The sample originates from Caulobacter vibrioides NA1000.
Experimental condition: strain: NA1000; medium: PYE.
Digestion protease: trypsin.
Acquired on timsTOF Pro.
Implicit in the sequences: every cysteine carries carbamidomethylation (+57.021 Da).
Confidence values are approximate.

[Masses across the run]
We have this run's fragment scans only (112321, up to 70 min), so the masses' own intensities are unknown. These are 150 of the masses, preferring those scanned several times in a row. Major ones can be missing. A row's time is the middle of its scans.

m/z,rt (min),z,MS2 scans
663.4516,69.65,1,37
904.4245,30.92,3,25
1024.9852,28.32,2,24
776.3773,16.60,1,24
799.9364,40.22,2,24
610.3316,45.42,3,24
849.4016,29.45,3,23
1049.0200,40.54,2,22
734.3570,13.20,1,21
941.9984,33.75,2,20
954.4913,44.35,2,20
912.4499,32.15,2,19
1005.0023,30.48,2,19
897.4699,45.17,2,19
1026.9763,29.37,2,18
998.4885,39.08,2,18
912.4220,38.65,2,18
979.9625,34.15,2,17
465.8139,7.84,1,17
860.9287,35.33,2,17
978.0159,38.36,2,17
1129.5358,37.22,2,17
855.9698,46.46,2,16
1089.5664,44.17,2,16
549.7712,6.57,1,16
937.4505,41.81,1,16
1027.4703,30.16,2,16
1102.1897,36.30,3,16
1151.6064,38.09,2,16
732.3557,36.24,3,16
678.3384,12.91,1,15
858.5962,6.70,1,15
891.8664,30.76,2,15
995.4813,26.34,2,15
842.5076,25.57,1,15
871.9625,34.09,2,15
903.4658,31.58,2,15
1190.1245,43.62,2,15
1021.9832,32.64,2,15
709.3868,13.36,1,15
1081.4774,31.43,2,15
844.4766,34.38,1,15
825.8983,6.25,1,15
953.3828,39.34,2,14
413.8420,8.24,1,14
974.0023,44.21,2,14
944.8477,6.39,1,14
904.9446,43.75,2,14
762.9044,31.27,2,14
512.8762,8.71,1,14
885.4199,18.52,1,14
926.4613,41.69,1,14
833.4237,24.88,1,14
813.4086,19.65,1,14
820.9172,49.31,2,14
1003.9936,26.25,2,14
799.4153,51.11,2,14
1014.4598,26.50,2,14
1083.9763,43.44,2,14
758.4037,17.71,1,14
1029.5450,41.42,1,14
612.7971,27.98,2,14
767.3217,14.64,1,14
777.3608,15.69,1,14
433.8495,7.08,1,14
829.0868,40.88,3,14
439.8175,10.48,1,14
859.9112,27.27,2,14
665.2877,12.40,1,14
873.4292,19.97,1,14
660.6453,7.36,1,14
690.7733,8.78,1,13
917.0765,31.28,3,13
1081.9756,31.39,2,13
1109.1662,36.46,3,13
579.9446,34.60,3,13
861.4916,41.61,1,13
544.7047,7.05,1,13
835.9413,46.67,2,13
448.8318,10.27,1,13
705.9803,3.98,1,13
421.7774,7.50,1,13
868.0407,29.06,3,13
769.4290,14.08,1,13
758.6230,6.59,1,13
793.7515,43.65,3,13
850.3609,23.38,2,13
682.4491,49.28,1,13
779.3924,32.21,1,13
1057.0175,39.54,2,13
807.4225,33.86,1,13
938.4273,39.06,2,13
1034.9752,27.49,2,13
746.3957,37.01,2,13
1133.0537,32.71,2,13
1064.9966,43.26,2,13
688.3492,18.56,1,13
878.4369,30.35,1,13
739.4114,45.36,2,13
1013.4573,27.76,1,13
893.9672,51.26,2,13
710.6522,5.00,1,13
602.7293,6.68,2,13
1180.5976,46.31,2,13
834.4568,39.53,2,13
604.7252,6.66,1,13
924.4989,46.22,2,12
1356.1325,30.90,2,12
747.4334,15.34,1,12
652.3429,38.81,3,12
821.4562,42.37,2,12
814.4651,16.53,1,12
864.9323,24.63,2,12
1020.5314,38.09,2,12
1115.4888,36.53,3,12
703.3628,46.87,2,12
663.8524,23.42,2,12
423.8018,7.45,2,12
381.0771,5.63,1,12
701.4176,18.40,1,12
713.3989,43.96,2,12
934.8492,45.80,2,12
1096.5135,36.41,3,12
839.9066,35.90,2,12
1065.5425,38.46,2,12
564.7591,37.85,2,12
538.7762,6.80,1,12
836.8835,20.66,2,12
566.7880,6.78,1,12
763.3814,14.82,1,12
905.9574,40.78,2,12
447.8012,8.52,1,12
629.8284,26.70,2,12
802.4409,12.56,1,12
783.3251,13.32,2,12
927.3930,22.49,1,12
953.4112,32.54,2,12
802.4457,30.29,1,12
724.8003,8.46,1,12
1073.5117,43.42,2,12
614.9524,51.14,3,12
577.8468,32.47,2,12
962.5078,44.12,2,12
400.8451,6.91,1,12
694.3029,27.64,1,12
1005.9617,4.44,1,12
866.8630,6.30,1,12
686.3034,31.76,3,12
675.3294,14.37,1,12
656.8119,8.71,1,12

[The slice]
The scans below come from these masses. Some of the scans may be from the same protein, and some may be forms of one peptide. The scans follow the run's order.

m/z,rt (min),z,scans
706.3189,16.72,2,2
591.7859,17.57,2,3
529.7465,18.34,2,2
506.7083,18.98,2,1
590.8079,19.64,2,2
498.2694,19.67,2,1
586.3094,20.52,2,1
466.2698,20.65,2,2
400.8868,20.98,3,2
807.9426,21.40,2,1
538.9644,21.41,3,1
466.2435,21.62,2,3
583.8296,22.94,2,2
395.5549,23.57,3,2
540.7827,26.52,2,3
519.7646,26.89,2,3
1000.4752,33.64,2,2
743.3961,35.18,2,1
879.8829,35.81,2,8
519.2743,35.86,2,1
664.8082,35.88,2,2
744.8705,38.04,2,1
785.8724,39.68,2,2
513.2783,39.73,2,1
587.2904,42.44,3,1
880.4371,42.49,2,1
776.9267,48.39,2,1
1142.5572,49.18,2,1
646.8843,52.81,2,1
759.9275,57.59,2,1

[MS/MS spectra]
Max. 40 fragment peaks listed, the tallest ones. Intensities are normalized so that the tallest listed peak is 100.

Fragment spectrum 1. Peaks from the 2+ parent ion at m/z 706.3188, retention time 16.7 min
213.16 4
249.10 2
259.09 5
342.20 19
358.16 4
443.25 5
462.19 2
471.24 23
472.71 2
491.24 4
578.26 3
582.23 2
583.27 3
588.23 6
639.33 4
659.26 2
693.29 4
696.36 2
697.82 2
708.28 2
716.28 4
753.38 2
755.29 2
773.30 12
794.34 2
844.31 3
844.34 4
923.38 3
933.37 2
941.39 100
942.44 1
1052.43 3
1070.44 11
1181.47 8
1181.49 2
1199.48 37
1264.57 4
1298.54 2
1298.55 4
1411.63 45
Call: IVEEPAGGAHSDTE (prob. 99%)
Identified fragments: 941.39 [y10], 1411.63 [parent], 1199.48 [y12], 471.24 [b4], 342.20 [b3], 773.30 [y8], 1070.44 [y11], 1181.47 [y12-H2O], 588.23 [y5], 259.09 [int(EE)], 443.25 [a4], 639.33 [b6], 844.34 [y9], 1298.55 [y13], 358.16 [int(VEE)], 716.28 [y7], 1264.57 [b13], 213.16 [b2], 491.24 [int(PAGGAH)], 1052.43 [y11-H2O], 923.38 [y10-H2O], 696.36 [b7], 755.29 [y8-H2O], 462.19 [y10-H2O^2], 249.10 [y2], 659.26 [y6], 753.38 [b8], 697.82 [parent-NH3^2]

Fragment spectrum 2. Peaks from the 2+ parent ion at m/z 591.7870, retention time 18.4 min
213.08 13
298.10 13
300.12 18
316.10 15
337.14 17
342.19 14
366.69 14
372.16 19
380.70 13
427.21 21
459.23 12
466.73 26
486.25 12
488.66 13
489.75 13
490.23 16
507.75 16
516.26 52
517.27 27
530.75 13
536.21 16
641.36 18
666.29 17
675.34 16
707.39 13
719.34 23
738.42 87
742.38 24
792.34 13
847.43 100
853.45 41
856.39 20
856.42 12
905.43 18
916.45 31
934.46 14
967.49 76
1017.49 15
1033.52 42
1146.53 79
Call: KLSGMTGTASTE (prob. 80%)
Identified fragments: 847.43 [b9], 916.45 [b10-H2O], 666.29 [y7], 675.34 [b7], 1017.49 [b11-H2O], 934.46 [b10]

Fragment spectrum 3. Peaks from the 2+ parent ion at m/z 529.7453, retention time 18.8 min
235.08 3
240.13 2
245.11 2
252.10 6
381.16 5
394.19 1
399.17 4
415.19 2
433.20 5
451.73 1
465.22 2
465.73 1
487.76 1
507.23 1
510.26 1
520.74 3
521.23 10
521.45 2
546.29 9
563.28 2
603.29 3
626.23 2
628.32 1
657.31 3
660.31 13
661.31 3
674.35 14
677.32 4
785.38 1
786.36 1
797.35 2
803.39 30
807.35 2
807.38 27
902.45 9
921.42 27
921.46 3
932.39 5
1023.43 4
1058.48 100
Call: HNFGMARPE (prob. 99%)
Identified fragments: 1058.48 [parent], 807.38 [y7], 921.42 [y8], 660.31 [y6], 521.23 [parent-NH3^2], 381.16 [b3-H2O], 399.17 [b3], 520.74 [parent-H2O^2], 603.29 [y5], 235.08 [b2-NH3], 797.35 [b7-NH3], 245.11 [y2]

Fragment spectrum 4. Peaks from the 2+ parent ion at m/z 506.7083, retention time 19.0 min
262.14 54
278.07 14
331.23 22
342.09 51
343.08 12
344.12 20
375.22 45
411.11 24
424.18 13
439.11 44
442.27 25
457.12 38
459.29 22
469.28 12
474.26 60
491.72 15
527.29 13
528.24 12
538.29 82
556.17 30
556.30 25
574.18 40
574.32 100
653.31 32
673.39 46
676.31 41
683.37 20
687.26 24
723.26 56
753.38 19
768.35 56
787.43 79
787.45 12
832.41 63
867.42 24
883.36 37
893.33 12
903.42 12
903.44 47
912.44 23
Call: EDDDYLDK (prob. 99%)
Identified fragments: 538.29 [y4], 768.35 [y6], 262.14 [y2], 342.09 [b3-H2O], 375.22 [y3], 457.12 [b4-H2O], 883.36 [y7], 653.31 [y5]

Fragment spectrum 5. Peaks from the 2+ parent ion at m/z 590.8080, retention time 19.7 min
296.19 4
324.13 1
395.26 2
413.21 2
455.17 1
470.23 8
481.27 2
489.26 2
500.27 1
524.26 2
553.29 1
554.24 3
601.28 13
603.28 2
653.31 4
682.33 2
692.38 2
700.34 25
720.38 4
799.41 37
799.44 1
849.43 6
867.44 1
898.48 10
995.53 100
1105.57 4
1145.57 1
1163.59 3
Call: GQPVVVMGHEK (prob. 99%)
Identified fragments: 995.53 [y9], 799.41 [y7], 700.34 [y6], 601.28 [y5], 898.48 [y8], 470.23 [y4], 296.19 [int(PVV)], 1105.57 [y10-H2O], 489.26 [y9-H2O^2], 481.27 [b5], 413.21 [y3], 395.26 [int(PVVV)], 682.33 [y6-H2O], 324.13 [int(GHE)], 455.17 [int(MGHE)], 553.29 [y10-H2O^2]

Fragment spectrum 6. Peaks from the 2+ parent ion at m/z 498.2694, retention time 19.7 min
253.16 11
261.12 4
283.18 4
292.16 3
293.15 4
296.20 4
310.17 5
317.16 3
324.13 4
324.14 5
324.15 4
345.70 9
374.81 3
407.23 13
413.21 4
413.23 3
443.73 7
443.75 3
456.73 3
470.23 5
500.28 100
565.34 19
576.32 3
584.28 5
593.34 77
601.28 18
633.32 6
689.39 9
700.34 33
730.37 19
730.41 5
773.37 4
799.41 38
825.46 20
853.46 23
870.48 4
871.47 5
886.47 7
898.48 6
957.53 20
Compared with scan 5, this peptide measures about 185.08 Da lighter. The peaks in common include scan 5's y3, y4, y5, y6, y7 and y8. Shifted by that mass: that scan's b5 to 296.20 (b3 here).
Call: PVVVMGHEK (prob. 99%)
Identified fragments: 799.41 [y7], 700.34 [y6], 601.28 [y5], 898.48 [y8], 470.23 [y4], 413.21 [y3], 296.20 [b3], 324.13 [int(GHE)]

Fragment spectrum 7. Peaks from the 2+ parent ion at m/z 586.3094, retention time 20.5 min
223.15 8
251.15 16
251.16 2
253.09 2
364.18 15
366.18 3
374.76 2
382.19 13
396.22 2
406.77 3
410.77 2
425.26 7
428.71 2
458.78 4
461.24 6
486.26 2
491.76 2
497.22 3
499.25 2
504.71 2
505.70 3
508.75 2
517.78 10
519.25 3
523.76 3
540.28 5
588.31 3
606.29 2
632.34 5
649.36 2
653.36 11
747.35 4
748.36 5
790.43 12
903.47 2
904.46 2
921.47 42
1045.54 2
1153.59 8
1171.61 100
Call: HLMHLDHLR (prob. 99%)
Identified fragments: 1171.61 [parent], 921.47 [y7], 251.15 [b2], 364.18 [b3-H2O], 382.19 [b3], 790.43 [y6], 653.36 [y5], 517.78 [y8^2], 223.15 [a2], 425.26 [y3], 461.24 [y7^2], 540.28 [y4], 632.34 [b5], 747.35 [b6], 519.25 [b4], 366.18 [int(HLD)], 497.22 [int(MHLD)], 904.46 [y7-NH3], 903.47 [y7-H2O], 499.25 [b8^2]

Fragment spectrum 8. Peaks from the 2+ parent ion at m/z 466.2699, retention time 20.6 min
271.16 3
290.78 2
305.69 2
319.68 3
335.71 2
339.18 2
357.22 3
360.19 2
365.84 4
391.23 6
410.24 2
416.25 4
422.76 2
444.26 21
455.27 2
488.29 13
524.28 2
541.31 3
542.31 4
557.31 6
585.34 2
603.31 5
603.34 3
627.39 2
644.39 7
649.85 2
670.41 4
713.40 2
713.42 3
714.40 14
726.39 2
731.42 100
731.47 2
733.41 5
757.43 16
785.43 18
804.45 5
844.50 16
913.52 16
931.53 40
Call: SLSRPPFK (prob. 99%)
Identified fragments: 731.42 [y6], 931.53 [parent], 444.26 [b4], 785.43 [b7], 757.43 [a7], 844.50 [y7], 714.40 [y6-NH3], 488.29 [y4], 644.39 [y5], 391.23 [y3], 713.42 [y6-H2O], 271.16 [b5^2], 541.31 [b5], 357.22 [int(LSR)], 319.68 [b6^2], 524.28 [b5-NH3]

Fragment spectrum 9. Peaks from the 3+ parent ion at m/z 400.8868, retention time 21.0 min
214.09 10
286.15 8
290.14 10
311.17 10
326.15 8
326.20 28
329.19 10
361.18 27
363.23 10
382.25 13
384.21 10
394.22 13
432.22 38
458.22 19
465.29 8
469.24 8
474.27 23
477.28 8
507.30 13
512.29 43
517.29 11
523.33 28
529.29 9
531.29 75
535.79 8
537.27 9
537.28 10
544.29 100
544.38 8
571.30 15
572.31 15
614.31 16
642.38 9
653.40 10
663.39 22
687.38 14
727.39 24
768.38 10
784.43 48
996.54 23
Call: IM(ox)RPGVGLADR (prob. 98%)
Identified fragments: 544.29 [y10^2], 531.29 [y5], 784.43 [y8], 512.29 [y10-CH4SO^2], 361.18 [y3], 727.39 [b7], 474.27 [y4], 663.39 [b7-CH4SO], 458.22 [int(M(ox)RPG)], 571.30 [b5], 687.38 [y7], 507.30 [b5-CH4SO], 311.17 [int(PGVG)], 290.14 [y2], 384.21 [y8-NH3^2]

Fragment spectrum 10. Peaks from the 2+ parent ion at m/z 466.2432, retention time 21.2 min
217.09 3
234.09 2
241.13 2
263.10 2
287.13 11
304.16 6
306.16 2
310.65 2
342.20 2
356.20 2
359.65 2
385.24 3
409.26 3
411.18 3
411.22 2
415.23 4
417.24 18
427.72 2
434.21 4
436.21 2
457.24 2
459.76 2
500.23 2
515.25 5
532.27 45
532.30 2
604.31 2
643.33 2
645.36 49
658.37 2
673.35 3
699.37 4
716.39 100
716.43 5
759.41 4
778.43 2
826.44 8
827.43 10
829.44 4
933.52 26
Call: SQAIDIER (prob. 99%)
Identified fragments: 716.39 [y6], 645.36 [y5], 532.27 [y4], 417.24 [y3], 287.13 [b3], 827.43 [y7-NH3], 826.44 [y7-H2O], 304.16 [y2], 515.25 [b5], 699.37 [y6-NH3], 457.24 [parent-H2O^2]

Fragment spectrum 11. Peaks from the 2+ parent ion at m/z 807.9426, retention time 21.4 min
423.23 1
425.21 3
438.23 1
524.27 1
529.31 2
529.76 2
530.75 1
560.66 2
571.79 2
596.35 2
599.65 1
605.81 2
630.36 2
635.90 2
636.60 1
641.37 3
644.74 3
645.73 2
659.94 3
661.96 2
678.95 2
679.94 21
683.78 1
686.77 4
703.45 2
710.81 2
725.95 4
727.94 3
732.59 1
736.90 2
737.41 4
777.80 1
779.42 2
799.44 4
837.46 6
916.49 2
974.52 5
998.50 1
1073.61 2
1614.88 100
Call: AANVSVVHHVNQALR (prob. 80%)
Identified fragments: 1614.88 [parent], 837.46 [y7], 974.52 [y8], 799.44 [parent-NH3^2], 425.21 [b5-H2O], 641.37 [b7], 630.36 [y11^2], 1073.61 [y9], 736.90 [y13^2]

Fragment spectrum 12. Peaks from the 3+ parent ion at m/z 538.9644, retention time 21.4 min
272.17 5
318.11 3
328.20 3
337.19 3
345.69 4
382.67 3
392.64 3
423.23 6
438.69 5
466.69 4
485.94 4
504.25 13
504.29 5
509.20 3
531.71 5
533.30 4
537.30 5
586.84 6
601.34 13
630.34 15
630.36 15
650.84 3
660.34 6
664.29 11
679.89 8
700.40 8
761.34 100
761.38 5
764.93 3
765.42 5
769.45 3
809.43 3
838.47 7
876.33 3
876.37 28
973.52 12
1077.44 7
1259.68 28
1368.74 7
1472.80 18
Call: AANVSVVHHVNQALR (prob. 99%)
Identified fragments: 1259.68 [y11], 1472.80 [y13], 630.36 [y11^2], 601.34 [y5], 679.89 [y12^2], 700.40 [y6], 423.23 [int(SVVH)], 586.84 [y10^2], 537.30 [y9^2], 761.38 [b8-NH3], 533.30 [parent-NH3^3]

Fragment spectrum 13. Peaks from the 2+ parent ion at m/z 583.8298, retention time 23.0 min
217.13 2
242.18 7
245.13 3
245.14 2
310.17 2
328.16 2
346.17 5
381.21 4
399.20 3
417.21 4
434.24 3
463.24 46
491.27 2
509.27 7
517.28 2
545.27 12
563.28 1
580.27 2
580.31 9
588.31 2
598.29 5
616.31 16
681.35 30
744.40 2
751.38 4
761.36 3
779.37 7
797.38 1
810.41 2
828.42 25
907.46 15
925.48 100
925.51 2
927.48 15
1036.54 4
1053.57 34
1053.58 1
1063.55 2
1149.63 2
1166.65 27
Call: IKPFTAQAYK (prob. 99%)
Identified fragments: 925.48 [y8], 463.24 [y8^2], 681.35 [y6], 1166.65 [parent], 828.42 [y7], 616.31 [int(PFTAQA)], 907.46 [y8-H2O], 545.27 [int(PFTAQ)], 580.31 [y5], 509.27 [y4], 242.18 [b2], 346.17 [int(PFT)], 381.21 [y3], 1036.54 [y9-NH3], 417.21 [int(PFTA)], 245.13 [int(PF)], 217.13 [int(PF-CO)], 328.16 [int(PFT-H2O)], 810.41 [y7-H2O], 310.17 [y2], 563.28 [y5-NH3], 1053.58 [y9]

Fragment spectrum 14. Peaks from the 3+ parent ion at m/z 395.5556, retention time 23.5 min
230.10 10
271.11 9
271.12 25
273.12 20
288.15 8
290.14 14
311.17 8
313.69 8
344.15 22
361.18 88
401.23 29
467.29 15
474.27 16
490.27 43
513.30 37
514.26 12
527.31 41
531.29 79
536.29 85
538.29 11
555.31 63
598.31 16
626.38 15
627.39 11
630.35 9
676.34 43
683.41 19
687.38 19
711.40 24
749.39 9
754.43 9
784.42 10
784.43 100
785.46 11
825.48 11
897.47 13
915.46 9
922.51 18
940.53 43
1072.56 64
Against scan 9, the neutral mass is about 15.99 Da lighter. Recurring here: that scan's y3, y4, y5, y7 and y8. Moved by the same mass, divided by the ion's charge: that scan's b5 to 555.31, b7 to 711.40, y10^2 to 536.29.
Call: IMRPGVGLADR (prob. 99%)
Identified fragments: 784.43 [y8], 361.18 [y3], 536.29 [y10^2], 531.29 [y5], 555.31 [b5], 940.53 [y9], 527.31 [a5], 401.23 [b3], 711.40 [b7], 344.15 [y3-NH3], 273.12 [y2-NH3], 683.41 [a7], 687.38 [y7], 474.27 [y4], 514.26 [y5-NH3], 630.35 [y6], 288.15 [int(MR)], 311.17 [int(PGVG)]

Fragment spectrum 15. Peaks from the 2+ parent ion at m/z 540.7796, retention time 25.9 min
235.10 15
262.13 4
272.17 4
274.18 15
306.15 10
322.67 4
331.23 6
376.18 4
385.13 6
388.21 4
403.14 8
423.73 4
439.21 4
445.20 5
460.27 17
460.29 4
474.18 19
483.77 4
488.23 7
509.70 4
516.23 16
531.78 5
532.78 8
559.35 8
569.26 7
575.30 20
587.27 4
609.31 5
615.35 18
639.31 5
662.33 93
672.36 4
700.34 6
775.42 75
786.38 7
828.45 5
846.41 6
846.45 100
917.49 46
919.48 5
Call: YAALSDEALK (prob. 99%)
Identified fragments: 846.45 [y8], 662.33 [y6], 775.42 [y7], 917.49 [y9], 575.30 [y5], 460.27 [y4], 235.10 [b2], 306.15 [b3], 403.14 [int(SDEA)], 331.23 [y3], 531.78 [parent-H2O^2], 828.45 [y8-H2O], 322.67 [y6-H2O^2], 423.73 [y8^2], 388.21 [y7^2]

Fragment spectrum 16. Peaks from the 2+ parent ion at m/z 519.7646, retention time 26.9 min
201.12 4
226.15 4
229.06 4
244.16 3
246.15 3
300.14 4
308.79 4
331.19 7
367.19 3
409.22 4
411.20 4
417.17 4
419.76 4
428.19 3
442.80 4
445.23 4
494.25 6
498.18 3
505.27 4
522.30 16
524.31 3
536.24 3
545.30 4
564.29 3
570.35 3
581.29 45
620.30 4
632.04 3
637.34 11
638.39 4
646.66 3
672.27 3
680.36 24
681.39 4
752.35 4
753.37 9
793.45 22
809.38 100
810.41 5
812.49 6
Call: NMLVSYSPK (prob. 99%)
Identified fragments: 581.29 [y5], 680.36 [y6], 793.45 [y7], 331.19 [y3], 494.25 [y4], 229.06 [b2-NH3], 226.15 [y2-H2O], 244.16 [y2]

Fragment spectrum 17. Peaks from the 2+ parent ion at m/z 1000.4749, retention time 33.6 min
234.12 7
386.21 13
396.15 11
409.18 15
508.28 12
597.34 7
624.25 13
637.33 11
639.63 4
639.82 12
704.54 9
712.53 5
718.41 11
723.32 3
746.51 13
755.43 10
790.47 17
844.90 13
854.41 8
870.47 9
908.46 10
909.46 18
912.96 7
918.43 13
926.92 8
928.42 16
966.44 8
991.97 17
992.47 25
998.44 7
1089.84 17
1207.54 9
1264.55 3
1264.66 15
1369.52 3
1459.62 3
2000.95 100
Call: IKYTMVGDPSGQVTNNFE (prob. 90%)
Identified fragments: 992.47 [parent-NH3^2 iso1], 991.97 [parent-NH3^2], 918.43 [b17-NH3^2], 624.25 [y5], 844.90 [b16-NH3^2], 637.33 [b5], 718.41 [b6-H2O], 908.46 [b8], 1207.54 [y11], 1264.55 [y12], 723.32 [y6]

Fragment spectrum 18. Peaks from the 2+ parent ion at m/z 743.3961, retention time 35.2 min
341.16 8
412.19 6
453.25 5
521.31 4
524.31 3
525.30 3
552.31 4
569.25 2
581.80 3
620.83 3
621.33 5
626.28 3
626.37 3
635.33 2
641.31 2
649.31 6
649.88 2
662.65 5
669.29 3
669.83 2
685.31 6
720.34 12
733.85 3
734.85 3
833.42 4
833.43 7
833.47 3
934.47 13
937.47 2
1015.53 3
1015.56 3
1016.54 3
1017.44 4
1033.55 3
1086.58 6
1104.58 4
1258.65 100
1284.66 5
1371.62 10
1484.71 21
Call: AGVPGAVTIATNMAGR (prob. 90%)
Identified fragments: 1258.65 [y13], 934.47 [y9], 720.34 [y7], 833.43 [y8], 1086.58 [y11-H2O], 649.31 [y6], 453.25 [b6], 621.33 [y13-NH3^2], 1104.58 [y11], 552.31 [b7], 1033.55 [y10], 620.83 [y13-H2O^2], 1015.53 [y10-H2O]

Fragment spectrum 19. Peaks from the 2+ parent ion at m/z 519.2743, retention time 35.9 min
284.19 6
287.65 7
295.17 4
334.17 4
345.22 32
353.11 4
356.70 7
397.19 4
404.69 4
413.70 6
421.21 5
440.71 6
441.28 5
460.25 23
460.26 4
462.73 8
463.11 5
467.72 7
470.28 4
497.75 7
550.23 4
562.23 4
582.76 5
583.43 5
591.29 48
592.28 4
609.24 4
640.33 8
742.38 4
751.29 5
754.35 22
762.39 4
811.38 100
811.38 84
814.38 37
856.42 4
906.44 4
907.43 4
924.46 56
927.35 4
Call: ILGYMDIGR (prob. 99%)
Identified fragments: 811.38 [y7], 924.46 [y8], 591.29 [y5], 345.22 [y3], 460.25 [y4], 754.35 [y6], 462.73 [y8^2], 284.19 [b3], 907.43 [y8-NH3], 906.44 [y8-H2O], 397.19 [y7-H2O^2]

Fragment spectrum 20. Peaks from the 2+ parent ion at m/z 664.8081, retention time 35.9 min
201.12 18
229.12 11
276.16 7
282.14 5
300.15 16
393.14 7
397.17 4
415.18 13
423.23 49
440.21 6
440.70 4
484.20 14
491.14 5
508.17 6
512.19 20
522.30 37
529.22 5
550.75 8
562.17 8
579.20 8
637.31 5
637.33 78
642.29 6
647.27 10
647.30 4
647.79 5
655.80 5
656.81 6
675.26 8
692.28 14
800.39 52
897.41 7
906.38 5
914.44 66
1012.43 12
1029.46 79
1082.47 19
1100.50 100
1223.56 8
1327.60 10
Call: DLADNYDVFTR (prob. 99%)
Identified fragments: 1100.50 [y9], 1029.46 [y8], 637.33 [y5], 914.44 [y7], 800.39 [y6], 423.23 [y3], 522.30 [y4], 512.19 [b5-NH3], 1082.47 [y9-H2O], 201.12 [a2], 300.15 [b3], 692.28 [b6], 415.18 [b4], 1012.43 [y8-NH3], 229.12 [b2], 550.75 [y9^2], 675.26 [b6-NH3], 276.16 [y2], 897.41 [y7-NH3], 393.14 [int(DNY)], 508.17 [int(DNYD)], 282.14 [b3-H2O], 529.22 [b5], 655.80 [parent-H2O^2], 906.38 [b8], 397.17 [b4-H2O]

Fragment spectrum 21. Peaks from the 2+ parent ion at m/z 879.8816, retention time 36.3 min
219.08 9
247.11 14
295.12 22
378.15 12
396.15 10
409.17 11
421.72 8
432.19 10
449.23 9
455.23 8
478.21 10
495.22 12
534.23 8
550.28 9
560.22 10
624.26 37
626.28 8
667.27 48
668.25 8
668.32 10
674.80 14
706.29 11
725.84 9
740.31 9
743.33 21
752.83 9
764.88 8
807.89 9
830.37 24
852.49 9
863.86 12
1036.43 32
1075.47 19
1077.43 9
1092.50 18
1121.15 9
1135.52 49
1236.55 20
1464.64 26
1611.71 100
Relative to scan 17, this peptide measures about 241.19 Da lighter. The peaks in common include scan 17's y5. Moved by the same mass: that scan's b5 to 396.15 (b3 here), b8 to 667.27 (b6 here).
Call: YTMVGDPSGQVTNNFE (prob. 99%)
Identified fragments: 1611.71 [b15], 1135.52 [b11], 667.27 [b6], 624.26 [y5], 1036.43 [b10], 1464.64 [b14], 295.12 [y2], 1236.55 [b12], 1075.47 [y10-NH3], 1092.50 [y10], 247.11 [b2-H2O], 378.15 [b3-H2O], 495.22 [b4], 706.29 [y6-NH3], 409.17 [y3], 396.15 [b3], 534.23 [b5-H2O]

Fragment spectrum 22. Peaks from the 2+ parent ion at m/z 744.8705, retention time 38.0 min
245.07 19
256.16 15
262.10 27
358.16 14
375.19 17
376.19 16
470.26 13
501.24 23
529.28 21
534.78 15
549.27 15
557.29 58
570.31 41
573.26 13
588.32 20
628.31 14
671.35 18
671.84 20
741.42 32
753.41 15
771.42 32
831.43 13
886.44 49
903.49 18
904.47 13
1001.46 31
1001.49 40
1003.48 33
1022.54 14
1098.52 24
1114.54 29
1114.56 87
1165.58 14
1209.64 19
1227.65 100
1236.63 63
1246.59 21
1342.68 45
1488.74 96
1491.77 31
Call: LEKGETLDDILNE (prob. 99%)
Identified fragments: 1227.65 [b11], 1488.74 [parent], 1114.56 [b10], 557.29 [b5], 886.44 [b8], 1001.49 [b9], 771.42 [b7], 262.10 [y2], 501.24 [b9^2], 1209.64 [b11-H2O], 245.07 [y2-NH3], 671.35 [b12^2], 375.19 [y3], 549.27 [b10-NH3^2], 753.41 [b7-H2O], 358.16 [y3-NH3], 470.26 [y4-H2O]

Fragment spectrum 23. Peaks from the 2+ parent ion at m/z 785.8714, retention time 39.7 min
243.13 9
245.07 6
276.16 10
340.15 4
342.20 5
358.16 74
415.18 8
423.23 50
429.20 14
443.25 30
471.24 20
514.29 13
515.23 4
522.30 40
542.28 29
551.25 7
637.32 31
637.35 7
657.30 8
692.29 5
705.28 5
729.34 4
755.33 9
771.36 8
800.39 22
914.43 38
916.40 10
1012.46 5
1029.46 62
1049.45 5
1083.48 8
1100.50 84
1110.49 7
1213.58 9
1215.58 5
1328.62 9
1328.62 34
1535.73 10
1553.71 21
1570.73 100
Against scan 20, the neutral mass is about 242.13 Da heavier. The peaks in common include scan 20's y2, y3, y4, y5, y6, y7, y8 and y9. Shifted by that mass: that scan's b2 to 471.24 (b4 here), b3 to 542.28 (b5 here), b4 to 657.30 (b6 here), b5 to 771.36 (b7 here).
Call: LEDLADNYDVFTR (prob. 99%)
Identified fragments: 1570.73 [parent], 1100.50 [y9], 358.16 [b3], 1029.46 [y8], 423.23 [y3], 522.30 [y4], 914.43 [y7], 637.32 [y5], 443.25 [a4], 542.28 [b5], 800.39 [y6], 471.24 [b4], 429.20 [int(EDLA)], 514.29 [a5], 276.16 [y2], 916.40 [b8-H2O], 1328.62 [y11], 1213.58 [y10], 243.13 [b2], 415.18 [int(DLAD)], 657.30 [b6], 1083.48 [y9-NH3], 771.36 [b7], 1049.45 [b9], 340.15 [b3-H2O], 729.34 [y12^2], 515.23 [y8^2]

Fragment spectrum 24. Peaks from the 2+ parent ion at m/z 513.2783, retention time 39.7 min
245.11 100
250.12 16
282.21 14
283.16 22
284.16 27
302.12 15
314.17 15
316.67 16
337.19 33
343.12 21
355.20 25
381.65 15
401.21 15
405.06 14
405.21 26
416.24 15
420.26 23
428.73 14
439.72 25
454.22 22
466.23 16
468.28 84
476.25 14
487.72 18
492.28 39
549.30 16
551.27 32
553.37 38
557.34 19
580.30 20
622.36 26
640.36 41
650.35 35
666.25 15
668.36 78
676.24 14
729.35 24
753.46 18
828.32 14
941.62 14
Call: EALPVSALPE (prob. 55%)
Identified fragments: 245.11 [y2], 468.28 [int(PVSAL)], 668.36 [b7], 640.36 [a7], 492.28 [b5-H2O], 650.35 [b7-H2O], 284.16 [int(PVS)], 355.20 [int(PVSA)], 314.17 [b3]

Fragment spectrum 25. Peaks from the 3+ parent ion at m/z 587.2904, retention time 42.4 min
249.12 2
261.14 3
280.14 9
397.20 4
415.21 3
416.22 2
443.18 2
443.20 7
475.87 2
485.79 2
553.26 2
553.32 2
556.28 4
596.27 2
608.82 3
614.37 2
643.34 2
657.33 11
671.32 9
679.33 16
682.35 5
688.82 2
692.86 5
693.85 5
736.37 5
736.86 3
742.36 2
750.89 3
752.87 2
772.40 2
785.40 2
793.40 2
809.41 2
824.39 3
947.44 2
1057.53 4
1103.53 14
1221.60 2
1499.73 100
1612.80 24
Call: AAHYLDFERPIADLE (prob. 99%)
Identified fragments: 1499.73 [b13], 1612.80 [b14], 1103.53 [b9], 657.33 [b11^2], 671.32 [b6], 280.14 [b3], 443.20 [b4], 692.86 [b12^2], 556.28 [b5], 415.21 [a4], 947.44 [b8], 809.41 [y13^2]

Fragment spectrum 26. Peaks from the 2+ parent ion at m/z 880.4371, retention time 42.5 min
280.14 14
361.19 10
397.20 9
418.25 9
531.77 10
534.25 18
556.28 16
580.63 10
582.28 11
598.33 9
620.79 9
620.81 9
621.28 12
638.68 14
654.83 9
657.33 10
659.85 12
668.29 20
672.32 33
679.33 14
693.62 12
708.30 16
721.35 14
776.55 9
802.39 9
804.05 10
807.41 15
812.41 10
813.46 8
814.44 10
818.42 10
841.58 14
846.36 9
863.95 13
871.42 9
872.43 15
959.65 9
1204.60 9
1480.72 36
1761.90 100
Call: AAHYLDFERPIADLE (prob. 35%)
Identified fragments: 1480.72 [y12], 556.28 [b5], 280.14 [b3], 657.33 [y6], 871.42 [parent-H2O^2], 1204.60 [y10], 813.46 [y7]

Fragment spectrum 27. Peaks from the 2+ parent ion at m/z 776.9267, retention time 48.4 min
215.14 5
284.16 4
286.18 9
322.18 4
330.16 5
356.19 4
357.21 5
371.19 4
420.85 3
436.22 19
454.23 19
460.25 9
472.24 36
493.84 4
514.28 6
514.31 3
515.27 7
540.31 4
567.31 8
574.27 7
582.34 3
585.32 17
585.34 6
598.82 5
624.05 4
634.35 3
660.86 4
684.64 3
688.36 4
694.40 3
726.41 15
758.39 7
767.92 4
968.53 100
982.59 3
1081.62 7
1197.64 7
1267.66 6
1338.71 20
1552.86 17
Call: TLAADIPLAIDHFR (prob. 99%)
Identified fragments: 968.53 [y8], 472.24 [b5], 1338.71 [y12], 454.23 [b5-H2O], 585.32 [b6], 726.41 [y13^2], 286.18 [b3], 567.31 [b6-H2O], 758.39 [y6], 1081.62 [y9], 574.27 [y4], 1267.66 [y11], 598.82 [y10^2], 215.14 [b2], 357.21 [b4], 371.19 [int(LAAD)], 660.86 [y12-H2O^2], 767.92 [parent-H2O^2], 322.18 [y2], 634.35 [y11^2]

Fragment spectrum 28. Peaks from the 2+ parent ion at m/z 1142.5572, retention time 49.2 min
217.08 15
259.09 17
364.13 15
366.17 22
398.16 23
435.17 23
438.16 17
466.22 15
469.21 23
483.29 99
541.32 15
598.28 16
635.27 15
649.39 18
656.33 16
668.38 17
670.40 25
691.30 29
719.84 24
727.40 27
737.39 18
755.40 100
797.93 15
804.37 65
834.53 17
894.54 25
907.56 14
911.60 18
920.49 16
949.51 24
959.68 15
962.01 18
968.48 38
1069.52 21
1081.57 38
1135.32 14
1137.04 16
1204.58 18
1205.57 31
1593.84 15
Call: VNAVVQGSPLDPATMIGAQASEE (prob. 90%)
Identified fragments: 755.40 [b8], 483.29 [b5], 804.37 [y8], 691.30 [y7], 435.17 [y4], 737.39 [b8-H2O], 259.09 [y2-H2O], 668.38 [b7], 364.13 [y3], 1593.84 [b16]

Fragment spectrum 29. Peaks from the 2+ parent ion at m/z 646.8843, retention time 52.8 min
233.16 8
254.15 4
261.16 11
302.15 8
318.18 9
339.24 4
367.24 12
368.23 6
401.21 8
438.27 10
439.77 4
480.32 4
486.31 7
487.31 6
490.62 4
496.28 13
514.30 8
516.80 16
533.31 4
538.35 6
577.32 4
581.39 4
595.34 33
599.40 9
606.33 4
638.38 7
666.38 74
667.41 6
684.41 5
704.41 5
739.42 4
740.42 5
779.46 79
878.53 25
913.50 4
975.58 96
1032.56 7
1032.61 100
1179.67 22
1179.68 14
Call: IFGPVLAVTTFK (prob. 99%)
Identified fragments: 1032.61 [y10], 975.58 [y9], 779.46 [y7], 666.38 [y6], 595.34 [y5], 878.53 [y8], 516.80 [y10^2], 1179.68 [y11], 496.28 [y4], 261.16 [b2], 318.18 [b3], 514.30 [b5], 302.15 [int(FGP)], 233.16 [a2], 486.31 [a5], 254.15 [int(GPV)], 480.32 [int(PVLAV)], 439.77 [y8^2]

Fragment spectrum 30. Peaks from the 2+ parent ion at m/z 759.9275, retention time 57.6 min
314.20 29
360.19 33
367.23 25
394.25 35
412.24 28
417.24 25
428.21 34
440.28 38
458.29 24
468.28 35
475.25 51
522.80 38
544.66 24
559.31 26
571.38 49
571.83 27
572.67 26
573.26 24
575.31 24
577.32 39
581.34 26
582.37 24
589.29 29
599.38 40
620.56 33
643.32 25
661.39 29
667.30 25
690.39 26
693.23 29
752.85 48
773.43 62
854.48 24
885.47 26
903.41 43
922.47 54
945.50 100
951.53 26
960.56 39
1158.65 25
Call: TLVATLPTYLNALE (prob. 40%)
Identified fragments: 571.38 [a6], 599.38 [b6], 960.56 [b9], 468.28 [b5-H2O], 428.21 [y4-H2O], 314.20 [b3], 559.31 [y5], 367.23 [b4-H2O]

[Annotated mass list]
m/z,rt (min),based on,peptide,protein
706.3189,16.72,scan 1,IVEEPAGGAHSDTE,accA
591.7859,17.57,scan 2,KLSGMTGTASTE (uncertain),"secA, if the peptide is right"
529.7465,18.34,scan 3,HNFGMARPE,accA
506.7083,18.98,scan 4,EDDDYLDK,Aldehyde dehydrogenase (A0A0H3CCV8)
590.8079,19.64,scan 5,GQPVVVMGHEK,accA
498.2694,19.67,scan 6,PVVVMGHEK,accA
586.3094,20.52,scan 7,HLMHLDHLR,secA
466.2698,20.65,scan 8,SLSRPPFK,Aldehyde dehydrogenase (A0A0H3CCV8)
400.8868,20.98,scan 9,IM(ox)RPGVGLADR,Alkyl hydroperoxide reductase C (A0A0H3CDP2)
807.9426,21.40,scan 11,AANVSVVHHVNQALR (uncertain),"secA, if the peptide is right"
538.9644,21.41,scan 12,AANVSVVHHVNQALR,secA
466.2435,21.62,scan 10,SQAIDIER,Aldehyde dehydrogenase (A0A0H3CCV8)
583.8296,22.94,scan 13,IKPFTAQAYK,Alkyl hydroperoxide reductase C (A0A0H3CDP2)
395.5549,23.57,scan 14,IMRPGVGLADR,Alkyl hydroperoxide reductase C (A0A0H3CDP2)
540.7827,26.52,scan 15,YAALSDEALK,secA
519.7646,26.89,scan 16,NMLVSYSPK,Aldehyde dehydrogenase (A0A0H3CCV8)
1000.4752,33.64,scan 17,IKYTMVGDPSGQVTNNFE,Alkyl hydroperoxide reductase C (A0A0H3CDP2)
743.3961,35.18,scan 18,AGVPGAVTIATNMAGR,secA
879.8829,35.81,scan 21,YTMVGDPSGQVTNNFE,Alkyl hydroperoxide reductase C (A0A0H3CDP2)
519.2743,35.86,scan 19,ILGYMDIGR,Aldehyde dehydrogenase (A0A0H3CCV8)
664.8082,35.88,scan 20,DLADNYDVFTR,Alkyl hydroperoxide reductase C (A0A0H3CDP2)
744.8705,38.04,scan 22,LEKGETLDDILNE,secA
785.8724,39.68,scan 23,LEDLADNYDVFTR,Alkyl hydroperoxide reductase C (A0A0H3CDP2)
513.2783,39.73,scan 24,EALPVSALPE (uncertain),"secA, if the peptide is right"
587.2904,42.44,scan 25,AAHYLDFERPIADLE,accA
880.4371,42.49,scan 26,AAHYLDFERPIADLE (only a guess),"accA, if the peptide is right"
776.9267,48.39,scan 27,TLAADIPLAIDHFR,Aldehyde dehydrogenase (A0A0H3CCV8)
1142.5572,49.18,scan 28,VNAVVQGSPLDPATMIGAQASEE,Aldehyde dehydrogenase (A0A0H3CCV8)
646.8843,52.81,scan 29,IFGPVLAVTTFK,Aldehyde dehydrogenase (A0A0H3CCV8)
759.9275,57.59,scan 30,TLVATLPTYLNALE (only a guess),"secA, if the peptide is right"

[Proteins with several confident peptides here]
- Scans 1, 3, 5, 6 and 25: 5 peptides of Acetyl-coenzyme A carboxylase carboxyl transferase subunit alpha (accA, B8H2N7). These scans cover residues 2-16, 108-118, 128-136 and 265-278 of its 320 residues. Scan 26 may belong here too.
- Scans 4, 8, 10, 16, 19, 27, 28 and 29: 8 peptides of Aldehyde dehydrogenase (CCNA_03695, A0A0H3CCV8). These scans cover residues 9-16, 53-60, 113-126, 278-285, 325-347, 352-360, 403-414 and 493-501 of its 506 residues.
- Scans 7, 12, 15, 18 and 22: 5 peptides of Protein translocase subunit SecA (secA, B8H392). These scans cover residues 34-43, 53-65, 291-305, 494-509 and 789-797 of its 923 residues. Scans 2, 11, 24 and 30 may belong here too.
- Scans 9, 13, 14, 17, 20, 21 and 23: 6 peptides of Alkyl hydroperoxide reductase C (CCNA_03012, A0A0H3CDP2). These scans cover residues 8-17, 51-63 and 92-120 of its 187 residues.